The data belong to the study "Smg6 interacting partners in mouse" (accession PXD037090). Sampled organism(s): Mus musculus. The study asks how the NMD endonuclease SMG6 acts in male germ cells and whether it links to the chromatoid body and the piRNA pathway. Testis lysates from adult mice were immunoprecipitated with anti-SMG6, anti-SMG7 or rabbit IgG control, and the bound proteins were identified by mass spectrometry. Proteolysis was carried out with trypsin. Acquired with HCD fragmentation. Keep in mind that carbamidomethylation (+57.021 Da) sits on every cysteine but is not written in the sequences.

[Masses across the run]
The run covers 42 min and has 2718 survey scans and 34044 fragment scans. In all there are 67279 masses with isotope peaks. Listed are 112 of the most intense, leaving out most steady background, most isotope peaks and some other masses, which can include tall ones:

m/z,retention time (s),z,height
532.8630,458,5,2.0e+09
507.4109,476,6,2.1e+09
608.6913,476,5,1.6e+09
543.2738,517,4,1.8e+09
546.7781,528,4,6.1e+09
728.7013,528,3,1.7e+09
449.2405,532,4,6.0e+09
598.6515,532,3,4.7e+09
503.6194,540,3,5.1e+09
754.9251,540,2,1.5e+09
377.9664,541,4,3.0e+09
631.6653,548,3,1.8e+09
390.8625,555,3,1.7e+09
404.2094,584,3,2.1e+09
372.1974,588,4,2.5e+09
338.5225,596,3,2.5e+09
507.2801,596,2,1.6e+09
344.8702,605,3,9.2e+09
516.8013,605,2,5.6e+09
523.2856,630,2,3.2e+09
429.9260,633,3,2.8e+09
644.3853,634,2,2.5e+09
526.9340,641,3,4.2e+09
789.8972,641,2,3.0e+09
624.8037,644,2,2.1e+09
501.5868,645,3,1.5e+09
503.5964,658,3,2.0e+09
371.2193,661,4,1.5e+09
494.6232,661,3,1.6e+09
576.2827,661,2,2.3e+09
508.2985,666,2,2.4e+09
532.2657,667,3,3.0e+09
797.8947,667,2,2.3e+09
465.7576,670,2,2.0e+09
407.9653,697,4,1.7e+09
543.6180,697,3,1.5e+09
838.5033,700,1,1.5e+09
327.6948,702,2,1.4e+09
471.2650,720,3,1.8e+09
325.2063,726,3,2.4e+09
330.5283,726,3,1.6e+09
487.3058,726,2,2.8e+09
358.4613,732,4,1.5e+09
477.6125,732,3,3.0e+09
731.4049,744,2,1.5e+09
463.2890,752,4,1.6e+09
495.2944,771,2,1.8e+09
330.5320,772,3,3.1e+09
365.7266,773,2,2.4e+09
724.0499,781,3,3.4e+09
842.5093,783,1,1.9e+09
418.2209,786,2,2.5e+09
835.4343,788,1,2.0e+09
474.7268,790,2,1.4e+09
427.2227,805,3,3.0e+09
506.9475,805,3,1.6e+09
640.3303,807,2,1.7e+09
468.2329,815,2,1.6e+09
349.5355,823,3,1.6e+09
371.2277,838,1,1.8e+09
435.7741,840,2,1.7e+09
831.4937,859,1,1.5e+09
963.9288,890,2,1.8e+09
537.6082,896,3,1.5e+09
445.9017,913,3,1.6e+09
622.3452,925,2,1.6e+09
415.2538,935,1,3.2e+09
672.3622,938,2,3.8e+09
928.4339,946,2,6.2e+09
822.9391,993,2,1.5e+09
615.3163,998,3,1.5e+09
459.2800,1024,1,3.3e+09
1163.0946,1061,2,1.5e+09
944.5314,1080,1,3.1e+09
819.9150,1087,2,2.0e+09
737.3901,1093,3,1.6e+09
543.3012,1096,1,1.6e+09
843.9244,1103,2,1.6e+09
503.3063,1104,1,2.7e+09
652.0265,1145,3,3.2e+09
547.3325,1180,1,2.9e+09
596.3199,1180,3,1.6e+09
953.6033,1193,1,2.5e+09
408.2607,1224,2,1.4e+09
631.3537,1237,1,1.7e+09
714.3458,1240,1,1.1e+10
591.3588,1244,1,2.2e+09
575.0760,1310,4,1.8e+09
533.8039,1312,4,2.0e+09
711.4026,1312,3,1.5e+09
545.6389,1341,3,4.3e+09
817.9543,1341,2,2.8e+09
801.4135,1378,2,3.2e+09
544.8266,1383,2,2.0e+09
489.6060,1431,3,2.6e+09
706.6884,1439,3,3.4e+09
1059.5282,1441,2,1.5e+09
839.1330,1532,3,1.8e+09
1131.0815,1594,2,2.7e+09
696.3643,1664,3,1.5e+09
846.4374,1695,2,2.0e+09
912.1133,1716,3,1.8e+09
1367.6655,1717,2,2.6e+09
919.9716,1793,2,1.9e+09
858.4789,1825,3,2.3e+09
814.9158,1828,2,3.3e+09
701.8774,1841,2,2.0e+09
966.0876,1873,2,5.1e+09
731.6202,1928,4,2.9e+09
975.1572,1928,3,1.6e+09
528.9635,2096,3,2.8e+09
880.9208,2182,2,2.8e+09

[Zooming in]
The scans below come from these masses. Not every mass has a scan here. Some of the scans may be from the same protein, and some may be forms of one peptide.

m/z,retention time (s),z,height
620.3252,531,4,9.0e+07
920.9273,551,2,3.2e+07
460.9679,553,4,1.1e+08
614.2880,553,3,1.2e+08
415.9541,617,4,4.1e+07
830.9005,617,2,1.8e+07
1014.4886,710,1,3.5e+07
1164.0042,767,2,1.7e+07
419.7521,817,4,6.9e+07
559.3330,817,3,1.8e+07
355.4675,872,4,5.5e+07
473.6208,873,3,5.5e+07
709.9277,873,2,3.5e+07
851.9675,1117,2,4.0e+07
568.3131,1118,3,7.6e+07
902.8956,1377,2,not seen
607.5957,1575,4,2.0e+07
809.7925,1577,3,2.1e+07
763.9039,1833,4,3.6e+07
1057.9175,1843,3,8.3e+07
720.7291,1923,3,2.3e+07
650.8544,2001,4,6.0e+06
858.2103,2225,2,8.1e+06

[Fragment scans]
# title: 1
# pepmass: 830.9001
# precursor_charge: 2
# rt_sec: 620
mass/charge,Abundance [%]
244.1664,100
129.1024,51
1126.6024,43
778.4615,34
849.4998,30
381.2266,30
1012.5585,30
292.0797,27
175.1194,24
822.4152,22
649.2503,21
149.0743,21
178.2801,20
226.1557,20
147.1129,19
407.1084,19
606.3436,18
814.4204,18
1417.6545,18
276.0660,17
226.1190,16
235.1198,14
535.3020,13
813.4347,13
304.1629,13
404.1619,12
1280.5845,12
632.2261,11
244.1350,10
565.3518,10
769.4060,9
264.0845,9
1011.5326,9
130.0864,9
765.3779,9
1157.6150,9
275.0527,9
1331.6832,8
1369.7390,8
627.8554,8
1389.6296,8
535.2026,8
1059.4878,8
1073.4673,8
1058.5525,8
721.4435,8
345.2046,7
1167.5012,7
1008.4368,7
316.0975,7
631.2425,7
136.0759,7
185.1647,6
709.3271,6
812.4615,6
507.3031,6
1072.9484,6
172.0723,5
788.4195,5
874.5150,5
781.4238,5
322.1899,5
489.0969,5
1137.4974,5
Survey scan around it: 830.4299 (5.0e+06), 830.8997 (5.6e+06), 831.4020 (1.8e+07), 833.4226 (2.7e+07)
Best candidate: MCDKNYAGGVALHPK
Probability correct: 99%
From: Disintegrin and metalloproteinase domain-containing protein 2 (Adam2, Q60718)
Marked peaks: 129.1024: y1-H2O+; 130.0864: y1-NH3+; 136.0759: imm. Y; 147.1129: y1+; 226.1557: y2-H2O+; 235.1198: int. HP; 244.1664: y2+; 264.0845: a2+; 276.0660: int. CD; 292.0797: b2+; 322.1899: int. ALH; 381.2266: y3+; 404.1619: int. CDK; 407.1084: b3+; 535.2026: b4+; 565.3518: y5+; 627.8554: y12++; 631.2425: b5-H2O+; 632.2261: b5-NH3+; 649.2503: b5+; 709.3271: b13++; 721.4435: y7+; 765.3779: y14++; 778.4615: y8+; 849.4998: y9+; 1012.5585: y10+; 1126.6024: y11+; 1167.5012: b11+; 1280.5845: b12+; 1369.7390: y13+; 1417.6545: b13+

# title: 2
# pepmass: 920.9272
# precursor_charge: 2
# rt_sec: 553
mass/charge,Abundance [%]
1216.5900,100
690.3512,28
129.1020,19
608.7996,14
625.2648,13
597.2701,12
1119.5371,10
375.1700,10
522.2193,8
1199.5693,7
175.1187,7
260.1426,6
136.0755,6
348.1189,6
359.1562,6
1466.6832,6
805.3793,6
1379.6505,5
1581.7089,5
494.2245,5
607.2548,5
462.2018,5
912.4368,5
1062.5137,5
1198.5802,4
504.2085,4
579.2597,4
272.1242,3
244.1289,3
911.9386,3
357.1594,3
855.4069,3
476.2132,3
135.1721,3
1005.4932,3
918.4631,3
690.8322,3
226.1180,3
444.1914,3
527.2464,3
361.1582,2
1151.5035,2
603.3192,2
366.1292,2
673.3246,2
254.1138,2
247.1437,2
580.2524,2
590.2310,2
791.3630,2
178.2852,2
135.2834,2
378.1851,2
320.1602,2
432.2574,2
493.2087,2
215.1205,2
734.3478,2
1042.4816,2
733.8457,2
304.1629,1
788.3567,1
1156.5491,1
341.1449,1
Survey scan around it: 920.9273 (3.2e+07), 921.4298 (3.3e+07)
Best candidate: MKDSYPGGSIDSGNKER
Probability correct: 99%
From: Disintegrin and metalloproteinase domain-containing protein 2 (Adam2, Q60718)
Marked peaks: 136.0755: imm. Y; 175.1187: y1+; 244.1289: int. KD; 260.1426: b2+; 304.1629: y2+; 348.1189: int. DSY-H2O; 357.1594: b3-H2O+; 366.1292: int. DSY; 375.1700: b3+; 432.2574: y3+; 444.1914: b4-H2O+; 462.2018: b4+; 494.2245: int. KDSY; 527.2464: int. PGGSID; 597.2701: a5+; 603.3192: y5+; 607.2548: b5-H2O+; 608.7996: y12++; 625.2648: b5+; 673.3246: y6-NH3+; 690.3512: y6+; 733.8457: y14++; 734.3478: y14++ M+1; 788.3567: y7-NH3+; 791.3630: y15++; 805.3793: y7+; 855.4069: y16++; 918.4631: y8+; 1005.4932: y9+; 1062.5137: y10+; 1119.5371: y11+; 1151.5035: b11+; 1198.5802: y12-H2O+; 1199.5693: y12-NH3+; 1216.5900: y12+; 1379.6505: y13+; 1466.6832: y14+; 1581.7089: y15+

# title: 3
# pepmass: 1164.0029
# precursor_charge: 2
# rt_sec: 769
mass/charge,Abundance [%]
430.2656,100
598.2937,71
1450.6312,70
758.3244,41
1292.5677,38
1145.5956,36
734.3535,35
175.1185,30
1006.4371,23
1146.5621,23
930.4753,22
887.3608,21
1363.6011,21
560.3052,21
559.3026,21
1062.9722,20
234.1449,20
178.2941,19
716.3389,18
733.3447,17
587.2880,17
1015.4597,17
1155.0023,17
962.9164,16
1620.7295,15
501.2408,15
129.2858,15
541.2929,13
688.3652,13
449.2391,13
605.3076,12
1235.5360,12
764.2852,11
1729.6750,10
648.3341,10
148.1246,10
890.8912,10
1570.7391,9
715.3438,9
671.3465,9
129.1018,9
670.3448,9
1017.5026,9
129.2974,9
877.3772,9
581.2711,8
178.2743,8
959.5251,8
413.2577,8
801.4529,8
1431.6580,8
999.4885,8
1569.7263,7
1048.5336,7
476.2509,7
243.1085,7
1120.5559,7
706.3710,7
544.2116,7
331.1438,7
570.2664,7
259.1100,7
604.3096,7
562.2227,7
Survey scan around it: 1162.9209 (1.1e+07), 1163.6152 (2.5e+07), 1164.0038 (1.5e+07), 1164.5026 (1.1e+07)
Best candidate: SDISGSCGISAGGYKECPPNDR
Probability correct: 99%
From: Disintegrin and metalloproteinase domain-containing protein 2 (Adam2, Q60718)
Marked peaks: 175.1185: y1+; 331.1438: int. CGI; 501.2408: y4+; 581.2711: y5-NH3+; 598.2937: y5+; 758.3244: y6+; 764.2852: b8+; 877.3772: b9+; 887.3608: y7+; 890.8912: y16++; 962.9164: y18++; 1006.4371: y19++; 1015.4597: y8+; 1062.9722: y20++; 1155.0023: precursor-H2O++; 1235.5360: y10+; 1292.5677: y11+; 1363.6011: y12+; 1450.6312: y13+; 1620.7295: y15+

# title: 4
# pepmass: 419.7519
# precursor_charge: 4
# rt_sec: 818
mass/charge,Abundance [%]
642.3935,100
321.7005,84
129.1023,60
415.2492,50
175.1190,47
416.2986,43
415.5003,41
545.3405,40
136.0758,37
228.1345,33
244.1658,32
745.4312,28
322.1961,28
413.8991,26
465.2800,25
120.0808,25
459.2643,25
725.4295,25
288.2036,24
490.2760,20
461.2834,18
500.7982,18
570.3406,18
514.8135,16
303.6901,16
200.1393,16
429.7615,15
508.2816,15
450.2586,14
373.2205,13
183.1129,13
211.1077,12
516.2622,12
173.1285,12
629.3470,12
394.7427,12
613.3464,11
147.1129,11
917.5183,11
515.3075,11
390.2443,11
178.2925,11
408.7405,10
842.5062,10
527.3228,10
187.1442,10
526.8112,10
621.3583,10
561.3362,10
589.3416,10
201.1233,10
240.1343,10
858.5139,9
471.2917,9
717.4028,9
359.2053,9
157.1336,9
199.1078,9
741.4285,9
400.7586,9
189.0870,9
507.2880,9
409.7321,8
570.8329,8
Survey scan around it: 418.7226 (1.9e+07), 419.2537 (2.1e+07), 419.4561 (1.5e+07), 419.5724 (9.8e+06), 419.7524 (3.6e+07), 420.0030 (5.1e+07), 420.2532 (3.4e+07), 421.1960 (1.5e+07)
Best candidate: EKLHVQVTVPEKIR
Probability correct: 99%
From: Disintegrin and metalloproteinase domain-containing protein 2 (Adam2, Q60718)
Marked peaks: 173.1285: int. VT-CO; 175.1190: y1+; 183.1129: int. VT-H2O; 200.1393: y3-NH3++; 201.1233: int. VT; 228.1345: int. VQ; 240.1343: b2-H2O+; 288.2036: y2+; 321.7005: y5++; 359.2053: b6-H2O++; 390.2443: y10+++; 408.7405: b7-H2O++; 415.2492: precursor-H2O++++; 415.5003: precursor-NH3++++; 416.2986: y3+; 459.2643: b8-H2O++; 471.2917: y8++; 490.2760: b4-H2O+; 526.8112: y9-NH3++; 545.3405: y4+; 589.3416: b5-H2O+; 642.3935: y5+; 717.4028: b6-H2O+; 842.5062: y7+; 917.5183: b8-H2O+

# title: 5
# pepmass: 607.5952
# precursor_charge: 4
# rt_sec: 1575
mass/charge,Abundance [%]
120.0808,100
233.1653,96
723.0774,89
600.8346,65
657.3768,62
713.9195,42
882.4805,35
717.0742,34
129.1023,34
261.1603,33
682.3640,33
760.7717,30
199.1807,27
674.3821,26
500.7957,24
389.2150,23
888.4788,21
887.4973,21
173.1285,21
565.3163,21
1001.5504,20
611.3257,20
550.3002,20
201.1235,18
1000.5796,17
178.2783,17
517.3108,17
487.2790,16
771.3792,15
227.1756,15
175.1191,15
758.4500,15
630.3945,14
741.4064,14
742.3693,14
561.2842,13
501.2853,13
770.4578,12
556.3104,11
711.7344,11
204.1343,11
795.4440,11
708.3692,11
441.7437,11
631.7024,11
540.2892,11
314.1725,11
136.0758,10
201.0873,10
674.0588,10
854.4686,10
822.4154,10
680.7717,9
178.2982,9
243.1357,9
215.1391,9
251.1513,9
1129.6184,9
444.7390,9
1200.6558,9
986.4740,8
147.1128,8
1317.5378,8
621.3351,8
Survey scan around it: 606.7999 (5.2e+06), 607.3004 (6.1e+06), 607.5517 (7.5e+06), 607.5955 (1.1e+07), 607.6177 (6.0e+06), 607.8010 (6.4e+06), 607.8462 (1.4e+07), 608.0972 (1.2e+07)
Best candidate: FLEQQNKILLAELEQLKGQGK
Probability correct: 99%
From: Vimentin (Vim, P20152)
Marked peaks: 120.0808: imm. F; 129.1023: y1-H2O+; 147.1128: y1+; 199.1807: int. IL-CO; 201.0873: int. AE; 204.1343: y2+; 215.1391: int. LE-CO; 227.1756: int. IL; 233.1653: a2+; 243.1357: int. LE; 261.1603: b2+; 314.1725: int. LAE; 389.2150: y4+; 444.7390: b7++; 500.7957: y9++; 517.3108: y5+; 556.3104: y10-H2O++; 565.3163: y10++; 600.8346: y11++; 630.3945: y6+; 657.3768: y12++; 713.9195: y13++; 723.0774: y19+++; 758.4500: y7+; 760.7717: y20+++; 770.4578: y14++; 887.4973: y8+; 1000.5796: y9+; 1001.5504: b8+; 1129.6184: y10+; 1200.6558: y11+

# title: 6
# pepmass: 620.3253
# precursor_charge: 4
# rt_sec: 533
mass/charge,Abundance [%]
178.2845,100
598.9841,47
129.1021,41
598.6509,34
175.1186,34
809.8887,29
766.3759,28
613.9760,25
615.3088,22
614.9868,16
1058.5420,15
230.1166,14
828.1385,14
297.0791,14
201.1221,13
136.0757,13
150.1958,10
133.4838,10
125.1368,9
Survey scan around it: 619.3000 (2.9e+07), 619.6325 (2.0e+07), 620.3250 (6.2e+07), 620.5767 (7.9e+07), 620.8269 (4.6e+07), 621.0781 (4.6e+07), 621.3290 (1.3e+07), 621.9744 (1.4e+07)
Best candidate: no confident match

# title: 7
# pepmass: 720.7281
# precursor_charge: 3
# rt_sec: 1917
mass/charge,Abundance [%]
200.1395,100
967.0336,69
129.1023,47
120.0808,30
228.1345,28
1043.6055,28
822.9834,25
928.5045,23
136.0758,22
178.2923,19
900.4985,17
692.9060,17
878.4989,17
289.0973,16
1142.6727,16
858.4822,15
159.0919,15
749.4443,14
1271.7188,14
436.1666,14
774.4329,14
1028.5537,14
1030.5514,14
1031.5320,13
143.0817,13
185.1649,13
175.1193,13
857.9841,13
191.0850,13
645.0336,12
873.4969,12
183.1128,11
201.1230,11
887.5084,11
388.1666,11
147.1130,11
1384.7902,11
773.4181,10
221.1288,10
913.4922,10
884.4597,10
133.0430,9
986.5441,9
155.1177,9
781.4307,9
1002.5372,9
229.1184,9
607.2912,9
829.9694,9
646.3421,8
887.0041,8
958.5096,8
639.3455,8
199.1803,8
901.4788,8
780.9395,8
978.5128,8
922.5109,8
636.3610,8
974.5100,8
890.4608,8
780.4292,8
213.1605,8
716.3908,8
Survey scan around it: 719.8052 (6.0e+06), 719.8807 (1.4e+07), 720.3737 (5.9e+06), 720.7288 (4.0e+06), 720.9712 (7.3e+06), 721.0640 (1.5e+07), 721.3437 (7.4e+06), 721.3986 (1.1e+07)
Best candidate: NICQFLLEVGIVKEEQLK
Probability correct: 99%
From: Eukaryotic translation initiation factor 1b (Eif1b, Q9CXU9)
Marked peaks: 120.0808: imm. F; 129.1023: y1-H2O+; 133.0430: imm. C(cam); 147.1130: y1+; 185.1649: int. IV-CO; 200.1395: a2+; 201.1230: int. EV-CO; 213.1605: int. IV; 228.1345: b2+; 229.1184: int. EV; 289.0973: int. CQ; 388.1666: b3+; 436.1666: int. CQF; 636.3610: y11++; 646.3421: y5+; 692.9060: y12++; 749.4443: y13++; 774.4329: y6+; 822.9834: y14++; 873.4969: y7+; 878.4989: y15-NH3++; 887.0041: y15++; 887.5084: y15++ M+1; 958.5096: y16-NH3++; 967.0336: y16++; 1043.6055: y9+; 1142.6727: y10+; 1271.7188: y11+; 1384.7902: y12+

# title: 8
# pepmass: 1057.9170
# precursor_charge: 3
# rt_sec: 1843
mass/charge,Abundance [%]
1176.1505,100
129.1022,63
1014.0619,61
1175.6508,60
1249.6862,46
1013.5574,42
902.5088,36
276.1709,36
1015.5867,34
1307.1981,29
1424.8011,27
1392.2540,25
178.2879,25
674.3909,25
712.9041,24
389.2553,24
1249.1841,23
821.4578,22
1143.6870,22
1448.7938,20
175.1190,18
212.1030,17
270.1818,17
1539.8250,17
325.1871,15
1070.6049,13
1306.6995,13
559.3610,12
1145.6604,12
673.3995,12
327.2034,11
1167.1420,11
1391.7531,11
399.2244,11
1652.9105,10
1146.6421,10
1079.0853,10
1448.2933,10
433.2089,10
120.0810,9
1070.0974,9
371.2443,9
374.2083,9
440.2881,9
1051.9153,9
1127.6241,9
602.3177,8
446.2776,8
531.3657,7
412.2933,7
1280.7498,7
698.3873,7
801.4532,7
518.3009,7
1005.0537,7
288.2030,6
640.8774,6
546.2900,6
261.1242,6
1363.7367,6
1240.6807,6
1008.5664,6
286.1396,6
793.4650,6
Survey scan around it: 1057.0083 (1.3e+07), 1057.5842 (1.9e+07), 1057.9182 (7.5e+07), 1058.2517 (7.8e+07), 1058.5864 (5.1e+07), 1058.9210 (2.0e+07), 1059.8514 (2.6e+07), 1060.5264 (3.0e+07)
Best candidate: FKLGLDFPNLPYLIDGSHKITQSNAILR picked at isotope +1
Probability correct: 90%
From: Glutathione S-transferase Mu 2 (Gstm2, P15626) (or a close relative)
Marked peaks: 120.0810: imm. F; 175.1190: y1+; 212.1030: int. PN; 261.1242: int. PY; 276.1709: b2+; 286.1396: int. GLD; 288.2030: y2+; 325.1871: int. PNL; 371.2443: b3-H2O+; 374.2083: int. LPY; 389.2553: b3+; 399.2244: int. LGLD; 412.2933: int. KLGL; 433.2089: int. GLDF; 446.2776: b4+; 531.3657: a5+; 559.3610: b5+; 602.3177: int. PYLID; 640.8774: y11++; 673.3995: y6+; 674.3909: b6+; 698.3873: int. PNLPYL; 712.9041: y13++; 793.4650: a7+; 801.4532: y7+; 821.4578: b7+; 902.5088: y8+; 1005.0537: y18-NH3++; 1008.5664: y27+++; 1013.5574: y18++; 1014.0619: y18++ M+1; 1015.5867: y9+; 1051.9153: precursor-NH3+++; 1070.0974: y19++; 1070.6049: y19++ M+1; 1127.6241: b10-H2O+; 1143.6870: y10+; 1167.1420: y21-NH3++; 1175.6508: y21++; 1176.1505: y21++ M+1; 1240.6807: b22-H2O++; 1249.1841: y22++; 1249.6862: b22++; 1280.7498: y11+; 1306.6995: y23++; 1307.1981: y23++ M+1; 1391.7531: y25++; 1392.2540: y25++ M+1; 1424.8011: y13+; 1448.2933: y26++; 1448.7938: y26++ M+1; 1539.8250: y14+; 1652.9105: y15+

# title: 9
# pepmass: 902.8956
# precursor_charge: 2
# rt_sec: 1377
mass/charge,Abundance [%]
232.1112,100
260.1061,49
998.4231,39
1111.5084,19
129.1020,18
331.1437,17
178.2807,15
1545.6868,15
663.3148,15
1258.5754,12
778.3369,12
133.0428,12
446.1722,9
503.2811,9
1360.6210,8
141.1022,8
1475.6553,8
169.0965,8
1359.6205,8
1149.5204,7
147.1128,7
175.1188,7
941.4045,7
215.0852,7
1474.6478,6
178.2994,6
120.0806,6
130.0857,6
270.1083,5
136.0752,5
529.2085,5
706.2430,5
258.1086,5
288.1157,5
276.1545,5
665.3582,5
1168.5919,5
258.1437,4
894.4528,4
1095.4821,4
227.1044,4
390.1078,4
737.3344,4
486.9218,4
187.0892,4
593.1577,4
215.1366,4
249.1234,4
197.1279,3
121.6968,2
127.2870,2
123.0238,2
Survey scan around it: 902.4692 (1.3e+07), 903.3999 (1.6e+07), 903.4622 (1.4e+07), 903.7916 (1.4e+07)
Best candidate: CVADTFLGYDCNLEK
Probability correct: 99%
From: Disintegrin and metalloproteinase domain-containing protein 2 (Adam2, Q60718)
Marked peaks: 120.0806: imm. F; 129.1020: y1-H2O+; 130.0857: y1-NH3+; 133.0428: a1+; 136.0752: imm. Y; 147.1128: y1+; 232.1112: a2+; 249.1234: int. TF; 258.1437: y2-H2O+; 260.1061: b2+; 276.1545: y2+; 331.1437: b3+; 390.1078: int. DCN; 446.1722: b4+; 503.2811: y4+; 529.2085: b5-H2O+; 663.3148: y5+; 778.3369: y6+; 941.4045: y7+; 998.4231: y8+; 1111.5084: y9+; 1258.5754: y10+; 1359.6205: y11+; 1360.6210: y11+ M+1; 1474.6478: y12+; 1475.6553: y12+ M+1; 1545.6868: y13+

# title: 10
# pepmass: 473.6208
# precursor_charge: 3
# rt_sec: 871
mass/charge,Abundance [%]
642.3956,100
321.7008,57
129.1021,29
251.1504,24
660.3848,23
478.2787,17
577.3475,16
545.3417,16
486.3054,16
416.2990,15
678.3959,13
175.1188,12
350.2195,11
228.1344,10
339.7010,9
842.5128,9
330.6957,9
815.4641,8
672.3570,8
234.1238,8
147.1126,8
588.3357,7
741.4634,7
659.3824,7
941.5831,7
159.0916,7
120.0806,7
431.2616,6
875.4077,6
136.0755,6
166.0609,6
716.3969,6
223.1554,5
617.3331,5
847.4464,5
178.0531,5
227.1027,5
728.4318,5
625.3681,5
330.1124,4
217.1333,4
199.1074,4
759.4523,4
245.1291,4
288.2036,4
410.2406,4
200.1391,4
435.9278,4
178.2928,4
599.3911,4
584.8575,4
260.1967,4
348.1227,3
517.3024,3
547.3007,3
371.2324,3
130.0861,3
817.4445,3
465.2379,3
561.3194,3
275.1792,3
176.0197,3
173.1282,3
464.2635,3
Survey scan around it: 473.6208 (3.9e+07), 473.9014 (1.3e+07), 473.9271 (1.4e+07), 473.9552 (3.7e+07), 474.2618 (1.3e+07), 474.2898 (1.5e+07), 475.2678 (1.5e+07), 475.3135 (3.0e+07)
Relative to scan 4, this peptide measures about 257.14 Da lighter. Recurring here: that scan's y1+, y2+, y3+, y4+, y5+, y5++ and y7+.
Best candidate: LHVQVTVPEKIR
Probability correct: 99%
From: Disintegrin and metalloproteinase domain-containing protein 2 (Adam2, Q60718)
Marked peaks: 175.1188: y1+; 199.1074: int. PE-CO; 200.1391: y3-NH3++; 223.1554: a2+; 227.1027: int. PE; 228.1344: int. VQ; 251.1504: b2+; 288.2036: y2+; 321.7008: y5++; 330.6957: b6-H2O++; 339.7010: b6++; 350.2195: b3+; 371.2324: y6++; 416.2990: y3+; 435.9278: y11+++; 464.2635: int. HVQV; 478.2787: b4+; 545.3417: y4+; 577.3475: b5+; 584.8575: y10++; 625.3681: y5-NH3+; 642.3956: y5+; 660.3848: b6-H2O+; 678.3959: b6+; 741.4634: y6+; 759.4523: b7-H2O+; 842.5128: y7+; 941.5831: y8+
Apparently also in the isolation window: VKPFMTGAAEQIK/3 at m/z 473.93, with 147.1126: y1+; 260.1967: y2+; 517.3024: y4+; 588.3357: y5+; 716.3969: y7+; 817.4445: y8+

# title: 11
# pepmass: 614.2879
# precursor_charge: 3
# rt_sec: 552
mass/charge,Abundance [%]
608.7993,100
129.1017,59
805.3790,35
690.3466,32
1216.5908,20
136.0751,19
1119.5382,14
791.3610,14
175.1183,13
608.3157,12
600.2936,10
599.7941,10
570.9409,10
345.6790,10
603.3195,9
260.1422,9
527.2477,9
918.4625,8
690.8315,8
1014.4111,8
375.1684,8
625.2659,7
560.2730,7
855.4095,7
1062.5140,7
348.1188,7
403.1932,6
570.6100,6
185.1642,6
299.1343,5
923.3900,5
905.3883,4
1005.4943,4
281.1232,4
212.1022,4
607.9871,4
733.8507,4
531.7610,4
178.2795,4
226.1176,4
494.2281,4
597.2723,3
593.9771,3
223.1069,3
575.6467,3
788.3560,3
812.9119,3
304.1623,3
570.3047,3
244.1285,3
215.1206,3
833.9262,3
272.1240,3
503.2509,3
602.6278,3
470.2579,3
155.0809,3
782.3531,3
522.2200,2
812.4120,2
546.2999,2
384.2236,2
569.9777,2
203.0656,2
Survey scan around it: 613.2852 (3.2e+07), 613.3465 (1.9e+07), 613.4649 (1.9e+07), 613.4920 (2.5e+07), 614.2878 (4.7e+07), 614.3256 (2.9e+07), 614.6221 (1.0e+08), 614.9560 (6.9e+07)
Same neutral mass as scan 2, at another charge and at about the same time. Shared peaks include scan 2's y9+, y10+, y11+, y12+, y12++, y14++, y15++ and y16++.
Best candidate: MKDSYPGGSIDSGNKER
Probability correct: 99%
From: Disintegrin and metalloproteinase domain-containing protein 2 (Adam2, Q60718)
Marked peaks: 136.0751: imm. Y; 155.0809: int. PG; 175.1183: y1+; 203.0656: int. DS; 212.1022: int. PGG; 244.1285: int. KD; 260.1422: b2+; 299.1343: int. PGGS; 304.1623: y2+; 345.6790: y6++; 375.1684: b3+; 403.1932: y7++; 503.2509: y9++; 527.2477: int. PGGSID; 531.7610: y10++; 546.2999: y4+; 560.2730: y11++; 570.6100: y16+++; 570.9409: y16+++ M+1; 597.2723: a5+; 599.7941: y12-H2O++; 600.2936: y12-H2O++ M+1; 603.3195: y5+; 608.7993: y12++; 625.2659: b5+; 690.3466: y6+; 733.8507: y14++; 782.3531: y15-H2O++; 788.3560: y7-NH3+; 791.3610: y15++; 805.3790: y7+; 855.4095: y16++; 905.3883: b9-H2O+; 918.4625: y8+; 923.3900: b9+; 1005.4943: y9+; 1062.5140: y10+; 1119.5382: y11+; 1216.5908: y12+

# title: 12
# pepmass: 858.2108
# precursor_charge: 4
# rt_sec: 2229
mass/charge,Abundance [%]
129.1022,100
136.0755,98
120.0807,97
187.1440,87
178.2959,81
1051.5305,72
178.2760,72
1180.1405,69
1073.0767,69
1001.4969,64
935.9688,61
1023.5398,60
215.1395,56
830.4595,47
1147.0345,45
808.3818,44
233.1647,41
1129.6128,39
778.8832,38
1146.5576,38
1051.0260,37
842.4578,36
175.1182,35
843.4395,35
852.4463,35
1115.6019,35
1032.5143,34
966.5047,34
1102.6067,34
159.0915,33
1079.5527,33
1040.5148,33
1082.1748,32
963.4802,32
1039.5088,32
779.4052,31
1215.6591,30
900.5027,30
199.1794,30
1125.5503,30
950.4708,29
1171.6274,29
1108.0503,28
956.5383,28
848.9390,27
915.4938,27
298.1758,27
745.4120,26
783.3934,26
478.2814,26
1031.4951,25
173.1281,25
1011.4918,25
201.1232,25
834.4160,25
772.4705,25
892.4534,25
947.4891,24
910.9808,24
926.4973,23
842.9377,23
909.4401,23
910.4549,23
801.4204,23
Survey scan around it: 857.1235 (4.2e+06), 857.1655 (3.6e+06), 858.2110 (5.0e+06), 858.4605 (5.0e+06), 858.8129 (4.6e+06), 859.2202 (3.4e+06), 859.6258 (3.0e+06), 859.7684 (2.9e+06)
Best candidate: FLPVKTTSDLLLVMSNLYSLNAGSLTMSEKR picked at isotope +1
Probability correct: 90%
From: UTP--glucose-1-phosphate uridylyltransferase (Ugp2, Q91ZJ5)
Marked peaks: 120.0807: imm. F; 136.0755: imm. Y; 175.1182: y1+; 233.1647: a2+; 778.8832: y14++; 852.4463: y23+++; 892.4534: y16++; 935.9688: y17++; 1001.4969: y18++; 1051.0260: y19++; 1051.5305: y19++ M+1; 1079.5527: y10+; 1102.6067: b10+

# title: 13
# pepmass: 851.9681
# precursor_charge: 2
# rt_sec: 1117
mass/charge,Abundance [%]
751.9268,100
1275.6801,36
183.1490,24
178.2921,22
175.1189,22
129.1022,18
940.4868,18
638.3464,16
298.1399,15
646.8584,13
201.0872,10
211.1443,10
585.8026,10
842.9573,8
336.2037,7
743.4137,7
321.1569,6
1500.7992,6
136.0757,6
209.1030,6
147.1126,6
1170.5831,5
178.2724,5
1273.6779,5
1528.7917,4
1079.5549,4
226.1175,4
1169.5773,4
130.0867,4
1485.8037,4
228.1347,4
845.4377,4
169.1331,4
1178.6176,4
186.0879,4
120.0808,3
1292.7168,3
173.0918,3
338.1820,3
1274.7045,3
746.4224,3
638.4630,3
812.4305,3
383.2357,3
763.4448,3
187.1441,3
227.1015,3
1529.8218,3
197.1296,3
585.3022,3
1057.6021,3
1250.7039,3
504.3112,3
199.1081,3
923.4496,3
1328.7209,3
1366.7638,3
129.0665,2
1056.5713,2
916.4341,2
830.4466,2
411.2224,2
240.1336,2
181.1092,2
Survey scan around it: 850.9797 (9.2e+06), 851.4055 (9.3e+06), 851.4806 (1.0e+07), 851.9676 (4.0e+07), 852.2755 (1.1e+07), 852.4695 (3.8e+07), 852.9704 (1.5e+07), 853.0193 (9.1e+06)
Best candidate: AEPIPVRPYIASAYR
Probability correct: 90%
From: Disintegrin and metalloproteinase domain-containing protein 2 (Adam2, Q60718)
Marked peaks: 136.0757: imm. Y; 169.1331: int. PV-CO; 173.0918: a2+; 175.1189: y1+; 183.1490: int. PI-CO; 197.1296: int. PV; 199.1081: int. EP-CO; 201.0872: b2+; 211.1443: int. PI; 227.1015: int. EP; 298.1399: b3+; 321.1569: y2-NH3+; 338.1820: y2+; 411.2224: b4+; 638.3464: y11-NH3++; 646.8584: y11++; 743.4137: y13-NH3++; 746.4224: b7-NH3+; 751.9268: y13++; 763.4448: b7+; 842.9573: precursor-H2O++; 940.4868: y8+; 1079.5549: y9-NH3+; 1274.7045: y11-H2O+; 1275.6801: y11-NH3+; 1292.7168: y11+

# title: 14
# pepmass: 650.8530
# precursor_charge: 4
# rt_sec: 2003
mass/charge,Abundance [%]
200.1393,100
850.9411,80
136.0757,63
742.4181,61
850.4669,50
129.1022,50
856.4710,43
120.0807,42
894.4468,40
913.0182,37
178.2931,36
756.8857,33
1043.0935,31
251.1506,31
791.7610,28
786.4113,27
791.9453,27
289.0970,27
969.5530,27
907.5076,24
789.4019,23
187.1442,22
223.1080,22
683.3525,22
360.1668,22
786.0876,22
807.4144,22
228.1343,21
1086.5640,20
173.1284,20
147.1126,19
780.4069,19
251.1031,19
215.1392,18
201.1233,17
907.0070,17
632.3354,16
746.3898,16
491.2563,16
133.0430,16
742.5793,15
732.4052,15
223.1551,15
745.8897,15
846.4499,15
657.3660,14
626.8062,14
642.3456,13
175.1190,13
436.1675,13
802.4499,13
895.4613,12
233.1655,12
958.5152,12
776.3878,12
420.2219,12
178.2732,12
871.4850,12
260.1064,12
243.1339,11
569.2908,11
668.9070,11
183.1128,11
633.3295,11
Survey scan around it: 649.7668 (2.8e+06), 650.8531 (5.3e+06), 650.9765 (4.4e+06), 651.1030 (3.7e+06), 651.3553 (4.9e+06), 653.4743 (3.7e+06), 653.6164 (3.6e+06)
Against scan 7, this peptide measures about 440.22 Da heavier. The peaks in common include scan 7's b2+. Shifted by that mass, divided by the ion's charge: that scan's y5+ to 1086.5640 (y9+ here), y11++ to 856.4710 (y15++ here), y12++ to 913.0182 (y16++ here), y13++ to 969.5530 (y17++ here), y14++ to 1043.0935 (y18++ here).
Best candidate: NICQFLLEVGIVKEEQLKVHGF
Probability correct: 99%
From: Eukaryotic translation initiation factor 1b (Eif1b, Q9CXU9)
Marked peaks: 120.0807: imm. F; 133.0430: imm. C(cam); 200.1393: a2+; 223.1080: y2+; 228.1343: b2+; 360.1668: y3+; 436.1675: int. CQF; 657.3660: y11++; 742.4181: y13++; 791.7610: y20+++; 791.9453: y14++; 856.4710: y15++; 913.0182: y16++; 969.5530: y17++; 1043.0935: y18++; 1086.5640: y9+

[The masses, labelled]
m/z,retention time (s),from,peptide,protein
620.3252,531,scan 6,no label,-
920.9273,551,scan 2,MKDSYPGGSIDSGNKER,Adam2
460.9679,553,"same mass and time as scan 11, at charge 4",MKDSYPGGSIDSGNKER,Adam2
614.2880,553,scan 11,MKDSYPGGSIDSGNKER,Adam2
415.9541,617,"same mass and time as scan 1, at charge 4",MCDKNYAGGVALHPK,Adam2
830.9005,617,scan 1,MCDKNYAGGVALHPK,Adam2
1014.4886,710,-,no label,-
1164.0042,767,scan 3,SDISGSCGISAGGYKECPPNDR,Adam2
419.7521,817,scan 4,EKLHVQVTVPEKIR,Adam2
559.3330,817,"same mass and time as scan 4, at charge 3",EKLHVQVTVPEKIR,Adam2
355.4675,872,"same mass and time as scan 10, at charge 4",LHVQVTVPEKIR,Adam2
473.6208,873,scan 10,LHVQVTVPEKIR,Adam2
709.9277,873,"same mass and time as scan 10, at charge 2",LHVQVTVPEKIR,Adam2
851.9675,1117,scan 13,AEPIPVRPYIASAYR,Adam2
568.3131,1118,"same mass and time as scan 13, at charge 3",AEPIPVRPYIASAYR,Adam2
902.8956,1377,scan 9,CVADTFLGYDCNLEK,Adam2
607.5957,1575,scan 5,FLEQQNKILLAELEQLKGQGK,Vim
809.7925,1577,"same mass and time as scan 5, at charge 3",FLEQQNKILLAELEQLKGQGK,Vim
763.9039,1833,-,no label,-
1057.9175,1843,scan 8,FKLGLDFPNLPYLIDGSHKITQSNAILR picked at isotope +1,Gstm2 (or a close relative)
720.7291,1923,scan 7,NICQFLLEVGIVKEEQLK,Eif1b
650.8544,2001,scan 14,NICQFLLEVGIVKEEQLKVHGF,Eif1b
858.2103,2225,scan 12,FLPVKTTSDLLLVMSNLYSLNAGSLTMSEKR picked at isotope +1,Ugp2

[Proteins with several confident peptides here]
- Scans 1, 2, 3, 4, 9, 10, 11 and 13: 7 peptides of Disintegrin and metalloproteinase domain-containing protein 2 (Adam2, Q60718). These scans cover residues 27-40, 292-306, 522-543, 609-623 and 650-681 of its 735 residues.
- Scans 7 and 14: 2 peptides of Eukaryotic translation initiation factor 1b (Eif1b, Q9CXU9). These scans cover residues 92-113 of its 113 residues.